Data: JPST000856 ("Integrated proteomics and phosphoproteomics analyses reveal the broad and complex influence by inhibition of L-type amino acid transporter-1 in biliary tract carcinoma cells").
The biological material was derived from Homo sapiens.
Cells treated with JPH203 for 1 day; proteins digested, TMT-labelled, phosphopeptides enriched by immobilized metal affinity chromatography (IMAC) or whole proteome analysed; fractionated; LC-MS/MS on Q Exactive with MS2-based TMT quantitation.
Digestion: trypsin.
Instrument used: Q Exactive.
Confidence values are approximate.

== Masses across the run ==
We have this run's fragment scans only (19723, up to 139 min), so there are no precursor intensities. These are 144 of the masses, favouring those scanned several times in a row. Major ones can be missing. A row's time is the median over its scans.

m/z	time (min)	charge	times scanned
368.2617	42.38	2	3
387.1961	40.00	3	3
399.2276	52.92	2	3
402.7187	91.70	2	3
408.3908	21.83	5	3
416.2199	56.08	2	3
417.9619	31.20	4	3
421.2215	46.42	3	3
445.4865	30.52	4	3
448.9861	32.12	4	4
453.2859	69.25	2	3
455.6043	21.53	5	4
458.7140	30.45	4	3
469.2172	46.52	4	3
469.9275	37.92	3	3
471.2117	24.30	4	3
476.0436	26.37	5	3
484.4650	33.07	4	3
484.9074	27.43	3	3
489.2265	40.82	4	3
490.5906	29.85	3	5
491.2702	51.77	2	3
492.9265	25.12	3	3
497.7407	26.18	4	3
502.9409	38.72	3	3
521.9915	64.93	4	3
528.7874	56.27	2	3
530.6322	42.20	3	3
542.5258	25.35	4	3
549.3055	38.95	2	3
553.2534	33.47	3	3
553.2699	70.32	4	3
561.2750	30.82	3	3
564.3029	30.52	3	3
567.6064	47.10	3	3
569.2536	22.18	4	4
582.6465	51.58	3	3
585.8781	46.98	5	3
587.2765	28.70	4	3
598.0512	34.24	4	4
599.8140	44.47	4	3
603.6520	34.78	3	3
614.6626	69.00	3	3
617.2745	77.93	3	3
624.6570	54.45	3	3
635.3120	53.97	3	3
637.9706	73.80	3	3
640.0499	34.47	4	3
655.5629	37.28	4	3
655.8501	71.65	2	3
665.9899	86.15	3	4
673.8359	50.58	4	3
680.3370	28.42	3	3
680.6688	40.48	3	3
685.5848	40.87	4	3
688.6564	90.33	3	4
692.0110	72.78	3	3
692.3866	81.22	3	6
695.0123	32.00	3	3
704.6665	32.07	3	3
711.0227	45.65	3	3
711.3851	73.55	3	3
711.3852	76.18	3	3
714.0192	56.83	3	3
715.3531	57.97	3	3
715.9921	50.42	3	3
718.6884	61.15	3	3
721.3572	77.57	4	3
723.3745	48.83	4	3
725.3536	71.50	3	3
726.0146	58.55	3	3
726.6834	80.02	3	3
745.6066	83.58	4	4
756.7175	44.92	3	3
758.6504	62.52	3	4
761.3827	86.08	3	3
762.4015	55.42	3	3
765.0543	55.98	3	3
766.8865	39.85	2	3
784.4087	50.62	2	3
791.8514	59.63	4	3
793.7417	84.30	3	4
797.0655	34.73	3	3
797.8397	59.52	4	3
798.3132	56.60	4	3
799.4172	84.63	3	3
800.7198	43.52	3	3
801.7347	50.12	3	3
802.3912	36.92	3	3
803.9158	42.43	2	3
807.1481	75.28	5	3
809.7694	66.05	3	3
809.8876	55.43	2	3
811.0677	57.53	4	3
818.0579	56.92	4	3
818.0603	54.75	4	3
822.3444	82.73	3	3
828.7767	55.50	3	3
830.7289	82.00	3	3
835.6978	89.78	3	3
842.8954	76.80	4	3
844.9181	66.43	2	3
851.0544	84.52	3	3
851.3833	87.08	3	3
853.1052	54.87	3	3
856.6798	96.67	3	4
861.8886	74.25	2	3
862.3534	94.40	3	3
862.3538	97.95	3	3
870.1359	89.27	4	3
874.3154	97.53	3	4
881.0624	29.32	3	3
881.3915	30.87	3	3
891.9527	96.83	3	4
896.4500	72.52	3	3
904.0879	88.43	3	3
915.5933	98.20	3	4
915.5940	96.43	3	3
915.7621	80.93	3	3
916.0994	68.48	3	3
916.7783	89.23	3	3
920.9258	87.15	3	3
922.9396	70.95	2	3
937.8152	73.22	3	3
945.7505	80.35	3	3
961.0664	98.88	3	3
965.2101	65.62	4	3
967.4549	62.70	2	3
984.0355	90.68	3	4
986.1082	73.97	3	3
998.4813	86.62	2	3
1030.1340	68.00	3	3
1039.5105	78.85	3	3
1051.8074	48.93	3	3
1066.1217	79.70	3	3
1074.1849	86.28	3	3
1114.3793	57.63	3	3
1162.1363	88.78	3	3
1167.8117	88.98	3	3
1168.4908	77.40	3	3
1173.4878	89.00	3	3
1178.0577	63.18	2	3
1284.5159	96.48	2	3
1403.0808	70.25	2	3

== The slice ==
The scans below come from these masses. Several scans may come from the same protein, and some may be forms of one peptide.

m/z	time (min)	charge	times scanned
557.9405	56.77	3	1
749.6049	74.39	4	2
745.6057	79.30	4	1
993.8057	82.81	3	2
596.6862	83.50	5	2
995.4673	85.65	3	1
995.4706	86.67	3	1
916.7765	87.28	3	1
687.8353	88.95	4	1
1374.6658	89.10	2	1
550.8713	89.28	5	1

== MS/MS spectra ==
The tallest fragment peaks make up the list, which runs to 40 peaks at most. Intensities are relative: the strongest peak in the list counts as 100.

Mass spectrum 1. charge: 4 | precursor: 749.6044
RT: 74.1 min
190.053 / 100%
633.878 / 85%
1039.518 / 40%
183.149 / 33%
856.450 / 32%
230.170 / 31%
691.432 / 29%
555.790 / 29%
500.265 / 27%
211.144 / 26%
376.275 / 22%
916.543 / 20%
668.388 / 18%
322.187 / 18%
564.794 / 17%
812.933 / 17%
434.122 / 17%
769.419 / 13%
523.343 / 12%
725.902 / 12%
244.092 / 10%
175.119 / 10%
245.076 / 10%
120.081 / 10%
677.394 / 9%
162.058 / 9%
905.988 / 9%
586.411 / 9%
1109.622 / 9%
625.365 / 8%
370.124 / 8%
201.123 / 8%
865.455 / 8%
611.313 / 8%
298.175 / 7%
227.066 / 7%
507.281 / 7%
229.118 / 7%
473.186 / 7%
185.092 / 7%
Likeliest peptide: (+42.01)-M(+15.99)EDLDQSPLVSSSDS(+79.97)PPRPQPAFK(+229.16) (confidence 0.95)
Matched peaks:
376.275,y1 +K(+229.16)
523.343,y2 +F
691.432,y4 +PA
916.543,y6 +PQ
633.878,y9^2 +PPR
190.053,b1 +(+42.01)-M(+15.99)
434.122,b3 +ED
625.365,y9-NH3^2
668.388,y10-H3PO4^2
725.902,y11-H3PO4^2
769.419,y12-H3PO4^2
812.933,y13-H3PO4^2
856.450,y14-H3PO4^2
905.988,y15-H3PO4^2
370.124,b3-CH4SO
162.058,a1
183.149,internal-PL-CO
185.092,internal-SP
201.123,internal-DL-CO
211.144,internal-PL
227.066,internal-ED-H2O
229.118,internal-DL
244.092,internal-DQ
245.076,internal-ED
298.175,internal-SPL
473.186,internal-EDLD
120.081,immonium F
230.170,intact tag

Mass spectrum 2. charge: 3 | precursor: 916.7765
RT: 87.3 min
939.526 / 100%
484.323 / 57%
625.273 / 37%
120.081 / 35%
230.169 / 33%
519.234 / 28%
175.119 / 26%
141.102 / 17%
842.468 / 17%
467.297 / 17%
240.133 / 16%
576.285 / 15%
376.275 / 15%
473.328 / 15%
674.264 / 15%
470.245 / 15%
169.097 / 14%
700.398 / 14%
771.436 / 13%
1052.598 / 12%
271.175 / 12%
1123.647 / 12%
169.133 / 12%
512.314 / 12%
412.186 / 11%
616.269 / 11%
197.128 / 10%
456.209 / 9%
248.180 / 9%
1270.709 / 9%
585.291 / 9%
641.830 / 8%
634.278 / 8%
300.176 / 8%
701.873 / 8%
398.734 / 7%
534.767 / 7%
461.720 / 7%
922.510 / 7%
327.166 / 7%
Likeliest peptide: (+229.16)-RGS(+79.97)SGS(+79.97)VDETLFALPAASEPVIR (confidence 0.55) or (+229.16)-RGSS(+79.97)GS(+79.97)VDETLFALPAASEPVIR (confidence 0.35) or (+229.16)-RGS(+79.97)S(+79.97)GSVDETLFALPAASEPVIR (confidence 0.05)
Matched peaks (first sequence):
175.119,y1 +R
484.323,y4 +PVI
700.398,y6 +SE
771.436,y7 +A
842.468,y8 +A
939.526,y9 +P
1052.598,y10 +L
1123.647,y11 +A
1270.709,y12 +F
271.175,y2-NH3
467.297,y4-NH3
922.510,y9-NH3
512.314,b3-H3PO4
300.176,b4-H3PO4^2
412.186,b6-H3PO4^2
461.720,b7-H3PO4^2
519.234,b8-H3PO4^2
634.278,b10-H3PO4^2
674.264,b10-H2O^2
141.102,internal-PA-CO
169.097,internal-PA
169.133,internal-PV-CO
197.128,internal-PV
240.133,internal-PAA
327.166,internal-PAAS
456.209,internal-PAASE
120.081,immonium F
230.169,intact tag

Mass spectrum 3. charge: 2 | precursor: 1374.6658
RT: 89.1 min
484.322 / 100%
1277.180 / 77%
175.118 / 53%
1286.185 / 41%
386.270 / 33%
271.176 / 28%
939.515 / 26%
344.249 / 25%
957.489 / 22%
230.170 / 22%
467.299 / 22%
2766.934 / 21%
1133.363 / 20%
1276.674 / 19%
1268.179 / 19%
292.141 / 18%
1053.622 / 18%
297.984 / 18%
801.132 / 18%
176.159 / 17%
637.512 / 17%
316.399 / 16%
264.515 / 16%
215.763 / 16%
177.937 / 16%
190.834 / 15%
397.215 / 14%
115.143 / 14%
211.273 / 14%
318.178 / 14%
Likeliest peptide: (+229.16)-RGS(+79.97)SGSVDET(+79.97)LFALPAASEPVIR (confidence 0.20) or (+229.16)-RGSSGS(+79.97)VDET(+79.97)LFALPAASEPVIR (confidence 0.15) or (+229.16)-RGSS(+79.97)GSVDET(+79.97)LFALPAASEPVIR (confidence 0.15)
Matched peaks (first sequence):
175.118,y1 +R
484.322,y4 +PVI
939.515,y9
386.270,b1 +(+229.16)-R
271.176,y2-NH3
467.299,y4-NH3
957.489,b8-H3PO4
230.170,intact tag

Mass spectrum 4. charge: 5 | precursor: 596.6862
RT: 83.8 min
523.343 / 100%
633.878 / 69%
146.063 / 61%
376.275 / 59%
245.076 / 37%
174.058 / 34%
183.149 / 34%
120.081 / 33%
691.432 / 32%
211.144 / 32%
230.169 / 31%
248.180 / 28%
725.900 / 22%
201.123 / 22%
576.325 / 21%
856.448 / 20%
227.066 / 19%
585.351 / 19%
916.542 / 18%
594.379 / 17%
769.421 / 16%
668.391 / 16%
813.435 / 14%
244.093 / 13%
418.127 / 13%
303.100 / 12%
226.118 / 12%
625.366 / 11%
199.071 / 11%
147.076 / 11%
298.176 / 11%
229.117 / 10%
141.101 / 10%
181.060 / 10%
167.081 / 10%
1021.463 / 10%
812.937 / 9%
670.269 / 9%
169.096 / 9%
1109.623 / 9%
Against scan 1, the neutral mass is about 15.99 Da lighter. Recurring here: that scan's y1, y2, y4, y6 and y9^2. Moved by the same mass: that scan's b1 to 174.058, b3 to 418.127.
Likeliest peptide: (+42.01)-MEDLDQSPLVSSSDS(+79.97)PPRPQPAFK(+229.16) (confidence 0.99)
Matched peaks:
376.275,y1 +K(+229.16)
523.343,y2 +F
594.379,y3 +A
691.432,y4 +P
916.542,y6 +PQ
585.351,y8^2 +PR
633.878,y9^2 +P
174.058,b1 +(+42.01)-M
303.100,b2 +E
418.127,b3 +D
625.366,y9-NH3^2
668.391,y10-H3PO4^2
725.900,y11-H3PO4^2
769.421,y12-H3PO4^2
812.937,y13-H3PO4^2
856.448,y14-H3PO4^2
146.063,a1
141.101,internal-PA-CO
169.096,internal-PA
183.149,internal-PL-CO
201.123,internal-DL-CO
211.144,internal-PL
226.118,internal-PQ
227.066,internal-ED-H2O
229.117,internal-DL
244.093,internal-DQ
245.076,internal-ED
298.176,internal-SPL
576.325,internal-PPRPQ
120.081,immonium F
230.169,intact tag
813.435,y13-H3PO4^2 13C

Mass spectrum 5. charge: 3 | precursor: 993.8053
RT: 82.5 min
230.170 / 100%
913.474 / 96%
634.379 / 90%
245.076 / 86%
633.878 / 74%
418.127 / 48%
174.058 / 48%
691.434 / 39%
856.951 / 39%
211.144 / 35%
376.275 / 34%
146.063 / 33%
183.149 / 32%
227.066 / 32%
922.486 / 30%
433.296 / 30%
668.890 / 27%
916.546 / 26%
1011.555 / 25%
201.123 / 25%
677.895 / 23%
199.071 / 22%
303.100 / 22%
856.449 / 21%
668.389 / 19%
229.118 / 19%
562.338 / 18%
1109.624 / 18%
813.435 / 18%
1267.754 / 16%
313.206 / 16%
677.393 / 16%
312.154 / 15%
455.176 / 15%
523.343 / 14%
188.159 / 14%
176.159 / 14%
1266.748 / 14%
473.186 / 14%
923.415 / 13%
Likeliest peptide: (+42.01)-MEDLDQSPLVSSSDS(+79.97)PPRPQPAFK(+229.16) (confidence 0.40) or (+42.01)-MEDLDQSPLVS(+79.97)SSDSPPRPQPAFK(+229.16) (confidence 0.15) or (+42.01)-MEDLDQSPLVSS(+79.97)SDSPPRPQPAFK(+229.16) (confidence 0.15) or (+42.01)-MEDLDQSPLVSSS(+79.97)DSPPRPQPAFK(+229.16) (confidence 0.10)
Matched peaks (first sequence):
376.275,y1 +K(+229.16)
523.343,y2 +F
691.434,y4 +PA
916.546,y6 +PQ
1266.748,y9 +PPR
633.878,y9^2
174.058,b1 +(+42.01)-M
303.100,b2 +E
418.127,b3 +D
668.389,y10-H3PO4^2
856.449,y14-H3PO4^2
146.063,a1
473.186,internal-EDLD
230.170,intact tag
634.379,y9^2 13C
668.890,y10-H3PO4^2 13C
856.951,y14-H3PO4^2 13C
1267.754,y9 13C

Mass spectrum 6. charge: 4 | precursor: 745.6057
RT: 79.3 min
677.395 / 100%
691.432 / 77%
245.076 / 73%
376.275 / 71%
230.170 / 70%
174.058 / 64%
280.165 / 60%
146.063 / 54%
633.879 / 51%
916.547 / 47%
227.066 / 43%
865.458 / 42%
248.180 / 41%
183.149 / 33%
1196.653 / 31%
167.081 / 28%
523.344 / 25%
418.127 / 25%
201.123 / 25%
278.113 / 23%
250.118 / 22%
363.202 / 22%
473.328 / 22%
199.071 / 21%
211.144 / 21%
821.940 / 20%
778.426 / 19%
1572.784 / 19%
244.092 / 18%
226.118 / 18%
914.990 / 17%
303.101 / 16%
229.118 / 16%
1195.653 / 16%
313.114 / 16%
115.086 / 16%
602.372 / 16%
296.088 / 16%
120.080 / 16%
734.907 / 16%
Same neutral mass as scan 4, at another charge, but 4 min earlier. A modification may sit on another residue here, which would move the fragments between the two sites. The peaks in common include scan 4's b1, b2, b3, y1, y2, y4, y6 and y9^2.
Likeliest peptide: (+42.01)-MEDLDQS(+79.97)PLVSSSDSPPRPQPAFK(+229.16) (confidence 0.99)
Matched peaks:
376.275,y1 +K(+229.16)
523.344,y2 +F
691.432,y4 +PA
916.547,y6 +PQ
633.879,y9^2 +PPR
677.395,y10^2 +S
734.907,y11^2 +D
778.426,y12^2 +S
821.940,y13^2 +S
865.458,y14^2 +S
914.990,y15^2 +V
174.058,b1 +(+42.01)-M
303.101,b2 +E
418.127,b3 +D
146.063,a1
183.149,internal-PL-CO
201.123,internal-DL-CO
211.144,internal-PL
226.118,internal-PQ
227.066,internal-ED-H2O
229.118,internal-DL
244.092,internal-DQ
245.076,internal-ED
120.080,immonium F
230.170,intact tag

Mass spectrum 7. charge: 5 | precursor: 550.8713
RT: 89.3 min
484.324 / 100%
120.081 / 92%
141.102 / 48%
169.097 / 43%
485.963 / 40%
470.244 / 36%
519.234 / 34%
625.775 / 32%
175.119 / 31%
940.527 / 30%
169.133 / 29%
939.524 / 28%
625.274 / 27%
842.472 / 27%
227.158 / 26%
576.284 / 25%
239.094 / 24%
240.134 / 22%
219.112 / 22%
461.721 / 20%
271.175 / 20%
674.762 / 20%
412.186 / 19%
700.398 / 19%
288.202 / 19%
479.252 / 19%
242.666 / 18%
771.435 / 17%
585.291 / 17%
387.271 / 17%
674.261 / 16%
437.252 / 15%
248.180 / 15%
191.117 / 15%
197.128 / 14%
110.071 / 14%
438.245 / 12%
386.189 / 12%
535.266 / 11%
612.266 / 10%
Likeliest peptide: (+229.16)-RGSS(+79.97)GS(+79.97)VDETLFALPAASEPVIR as its M+2 isotope (confidence 0.40) or (+229.16)-RGS(+79.97)SGS(+79.97)VDETLFALPAASEPVIR as its M+2 isotope (confidence 0.30) or (+229.16)-RGS(+79.97)S(+79.97)GSVDETLFALPAASEPVIR as its M+2 isotope (confidence 0.25)
Matched peaks (first sequence):
175.119,y1 +R
288.202,y2 +I
387.271,y3 +V
484.324,y4 +P
242.666,y4^2
700.398,y6 +SE
771.435,y7 +A
842.472,y8 +A
939.524,y9 +P
271.175,y2-NH3
412.186,b6-H3PO4^2
461.721,b7-H3PO4^2
519.234,b8-H3PO4^2
674.261,b10-H2O^2
141.102,internal-PA-CO
169.097,internal-PA
169.133,internal-PV-CO
191.117,internal-FA-CO
197.128,internal-PV
219.112,internal-FA
240.134,internal-PAA
120.081,immonium F
674.762,b10-H2O^2 13C
940.527,y9 13C

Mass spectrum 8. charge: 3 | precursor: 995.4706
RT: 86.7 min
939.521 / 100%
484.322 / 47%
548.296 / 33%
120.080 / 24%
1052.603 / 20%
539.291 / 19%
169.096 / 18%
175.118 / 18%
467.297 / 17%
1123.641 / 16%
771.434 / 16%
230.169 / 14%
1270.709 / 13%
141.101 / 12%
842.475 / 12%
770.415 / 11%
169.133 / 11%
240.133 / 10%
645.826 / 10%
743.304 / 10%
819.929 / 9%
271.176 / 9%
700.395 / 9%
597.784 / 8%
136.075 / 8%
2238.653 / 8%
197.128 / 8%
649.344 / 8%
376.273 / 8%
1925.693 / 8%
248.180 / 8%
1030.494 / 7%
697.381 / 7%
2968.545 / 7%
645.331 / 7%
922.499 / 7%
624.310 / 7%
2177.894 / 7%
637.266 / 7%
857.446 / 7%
Likeliest peptide: (+229.16)-RRGS(+79.97)S(+79.97)GS(+79.97)VDETLFALPAASEPVIR (confidence 0.35)
Matched peaks:
175.118,y1 +R
484.322,y4 +PVI
700.395,y6 +SE
771.434,y7 +A
842.475,y8 +A
939.521,y9 +P
1052.603,y10 +L
1123.641,y11 +A
1270.709,y12 +F
271.176,y2-NH3
467.297,y4-NH3
922.499,y9-NH3
637.266,b9-H3PO4^2
141.101,internal-PA-CO
169.096,internal-PA
169.133,internal-PV-CO
197.128,internal-PV
240.133,internal-PAA
120.080,immonium F
230.169,intact tag

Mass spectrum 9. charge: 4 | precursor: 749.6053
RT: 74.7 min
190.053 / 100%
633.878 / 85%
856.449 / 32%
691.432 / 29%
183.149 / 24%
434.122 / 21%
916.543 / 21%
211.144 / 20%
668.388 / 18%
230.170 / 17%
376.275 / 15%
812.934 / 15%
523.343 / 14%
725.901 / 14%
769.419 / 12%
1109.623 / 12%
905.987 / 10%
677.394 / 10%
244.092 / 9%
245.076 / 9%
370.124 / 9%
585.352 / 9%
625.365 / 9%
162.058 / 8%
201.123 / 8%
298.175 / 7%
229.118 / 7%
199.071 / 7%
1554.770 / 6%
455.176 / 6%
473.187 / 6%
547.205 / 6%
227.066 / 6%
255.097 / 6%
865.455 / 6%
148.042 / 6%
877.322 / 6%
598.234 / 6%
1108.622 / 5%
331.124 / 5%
The same precursor as scan 1. The peaks in common include that scan's b1, b3, y1, y2, y4, y6 and y9^2.
Likeliest peptide: (+42.01)-M(+15.99)EDLDQSPLVSSSDS(+79.97)PPRPQPAFK(+229.16) (confidence 0.95)
Matched peaks:
376.275,y1 +K(+229.16)
523.343,y2 +F
691.432,y4 +PA
916.543,y6 +PQ
585.352,y8^2 +PR
633.878,y9^2 +P
190.053,b1 +(+42.01)-M(+15.99)
434.122,b3 +ED
547.205,b4 +L
877.322,b7 +DQS
625.365,y9-NH3^2
668.388,y10-H3PO4^2
725.901,y11-H3PO4^2
769.419,y12-H3PO4^2
812.934,y13-H3PO4^2
856.449,y14-H3PO4^2
905.987,y15-H3PO4^2
255.097,b2-CH4SO
370.124,b3-CH4SO
598.234,b5-CH4SO
162.058,a1
183.149,internal-PL-CO
201.123,internal-DL-CO
211.144,internal-PL
227.066,internal-ED-H2O
229.118,internal-DL
244.092,internal-DQ
245.076,internal-ED
298.175,internal-SPL
331.124,internal-DQS
473.187,internal-EDLD
230.170,intact tag

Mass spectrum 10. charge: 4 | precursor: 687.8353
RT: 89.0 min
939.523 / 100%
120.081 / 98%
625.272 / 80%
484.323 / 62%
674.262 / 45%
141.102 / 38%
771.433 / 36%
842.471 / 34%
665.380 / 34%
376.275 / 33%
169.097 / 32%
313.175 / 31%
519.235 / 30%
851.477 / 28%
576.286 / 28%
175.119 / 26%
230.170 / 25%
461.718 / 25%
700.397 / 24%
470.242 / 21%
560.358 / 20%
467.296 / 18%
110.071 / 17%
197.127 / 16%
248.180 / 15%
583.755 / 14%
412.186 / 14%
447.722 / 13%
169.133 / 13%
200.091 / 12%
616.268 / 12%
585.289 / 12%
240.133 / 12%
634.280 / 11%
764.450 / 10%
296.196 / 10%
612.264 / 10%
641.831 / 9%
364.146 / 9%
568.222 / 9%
Likeliest peptide: (+229.16)-RGSS(+79.97)GS(+79.97)VDETLFALPAASEPVIR (confidence 0.40) or (+229.16)-RGS(+79.97)SGS(+79.97)VDETLFALPAASEPVIR (confidence 0.30) or (+229.16)-RGS(+79.97)S(+79.97)GSVDETLFALPAASEPVIR (confidence 0.25)
Matched peaks (first sequence):
175.119,y1 +R
484.323,y4 +PVI
700.397,y6 +SE
771.433,y7 +A
842.471,y8 +A
939.523,y9 +P
568.222,b8^2
467.296,y4-NH3
412.186,b6-H3PO4^2
461.718,b7-H3PO4^2
519.235,b8-H3PO4^2
583.755,b9-H3PO4^2
634.280,b10-H3PO4^2
674.262,b10-H2O^2
141.102,internal-PA-CO
169.097,internal-PA
169.133,internal-PV-CO
197.127,internal-PV
240.133,internal-PAA
120.081,immonium F
230.170,intact tag

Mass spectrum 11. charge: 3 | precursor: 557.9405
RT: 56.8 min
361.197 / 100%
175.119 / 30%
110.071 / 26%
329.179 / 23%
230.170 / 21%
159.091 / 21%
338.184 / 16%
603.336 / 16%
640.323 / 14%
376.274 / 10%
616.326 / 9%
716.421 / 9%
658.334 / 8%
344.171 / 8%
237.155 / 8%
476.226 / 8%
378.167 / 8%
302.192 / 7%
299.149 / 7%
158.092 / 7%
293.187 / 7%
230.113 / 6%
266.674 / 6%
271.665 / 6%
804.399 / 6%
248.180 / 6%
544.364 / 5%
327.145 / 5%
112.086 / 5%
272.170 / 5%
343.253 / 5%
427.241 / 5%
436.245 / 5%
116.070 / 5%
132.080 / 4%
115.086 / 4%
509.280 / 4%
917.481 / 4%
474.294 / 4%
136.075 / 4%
Likeliest peptide: (+229.16)-SRS(+79.97)DITQVDWR (confidence 0.80) or (+229.16)-S(+79.97)RSDITQVDWR (confidence 0.15)
Matched peaks (first sequence):
175.119,y1 +R
361.197,y2 +W
476.226,y3 +D
804.399,y6 +TQV
917.481,y7 +I
237.155,b2^2 +(+229.16)-SR
378.167,b4^2 +S(+79.97)D
158.092,y1-NH3
344.171,y2-NH3
271.665,b3-H3PO4^2
329.179,b4-H3PO4^2
436.245,b6-H3PO4^2
230.113,internal-TQ
112.086,immonium R-NH3
159.091,immonium W
230.170,intact tag

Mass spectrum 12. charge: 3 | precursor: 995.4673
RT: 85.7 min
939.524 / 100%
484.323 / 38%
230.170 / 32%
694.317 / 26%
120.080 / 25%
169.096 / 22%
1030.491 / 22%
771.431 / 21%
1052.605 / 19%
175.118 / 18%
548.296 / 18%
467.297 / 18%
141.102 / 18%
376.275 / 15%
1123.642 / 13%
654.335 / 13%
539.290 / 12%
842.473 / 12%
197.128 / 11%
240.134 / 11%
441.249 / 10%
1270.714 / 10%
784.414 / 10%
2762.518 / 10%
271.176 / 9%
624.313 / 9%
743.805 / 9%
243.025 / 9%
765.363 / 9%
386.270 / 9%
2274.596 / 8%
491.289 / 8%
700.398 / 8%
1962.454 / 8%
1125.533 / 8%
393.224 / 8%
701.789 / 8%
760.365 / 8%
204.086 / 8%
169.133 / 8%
Likeliest peptide: (+229.16)-RRGS(+79.97)S(+79.97)GS(+79.97)VDETLFALPAASEPVIR (confidence 0.40)
Matched peaks:
175.118,y1 +R
484.323,y4 +PVI
700.398,y6 +SE
771.431,y7 +A
842.473,y8 +A
939.524,y9 +P
1052.605,y10 +L
1123.642,y11 +A
1270.714,y12 +F
386.270,b1 +(+229.16)-R
271.176,y2-NH3
467.297,y4-NH3
701.789,b10-H3PO4^2
141.102,internal-PA-CO
169.096,internal-PA
169.133,internal-PV-CO
197.128,internal-PV
240.134,internal-PAA
120.080,immonium F
230.170,intact tag

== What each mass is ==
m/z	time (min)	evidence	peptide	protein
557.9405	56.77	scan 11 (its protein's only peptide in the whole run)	(+229.16)-SRS(+79.97)DITQVDWR (site uncertain)	PLEKHM3 (rests on one peptide)
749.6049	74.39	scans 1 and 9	(+42.01)-M(+15.99)EDLDQSPLVSSSDS(+79.97)PPRPQPAFK(+229.16)	RTN4
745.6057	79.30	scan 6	(+42.01)-MEDLDQS(+79.97)PLVSSSDSPPRPQPAFK(+229.16)	RTN4
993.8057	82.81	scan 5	(+42.01)-MEDLDQSPLVSSSDS(+79.97)PPRPQPAFK(+229.16) (site uncertain)	RTN4
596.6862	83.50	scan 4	(+42.01)-MEDLDQSPLVSSSDS(+79.97)PPRPQPAFK(+229.16)	RTN4
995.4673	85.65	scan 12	(+229.16)-RRGS(+79.97)S(+79.97)GS(+79.97)VDETLFALPAASEPVIR (only a guess)	RTN4, if the peptide is right
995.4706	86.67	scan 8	(+229.16)-RRGS(+79.97)S(+79.97)GS(+79.97)VDETLFALPAASEPVIR (only a guess)	RTN4, if the peptide is right
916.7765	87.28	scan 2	(+229.16)-RGS(+79.97)SGS(+79.97)VDETLFALPAASEPVIR (site uncertain)	RTN4
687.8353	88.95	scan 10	(+229.16)-RGSS(+79.97)GS(+79.97)VDETLFALPAASEPVIR (site uncertain)	RTN4
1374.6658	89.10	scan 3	(+229.16)-RGS(+79.97)SGSVDET(+79.97)LFALPAASEPVIR (only a guess)	RTN4, if the peptide is right
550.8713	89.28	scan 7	(+229.16)-RGSS(+79.97)GS(+79.97)VDETLFALPAASEPVIR as its M+2 isotope (site uncertain)	RTN4

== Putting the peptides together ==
- Scans 1, 2, 4, 5, 6, 7, 9 and 10: 2 peptides of Reticulon-4 (RTN4, Q9NQC3). These scans cover residues 1-24 and 179-201 of its 1192 residues. Scans 3, 8 and 12 may belong here too.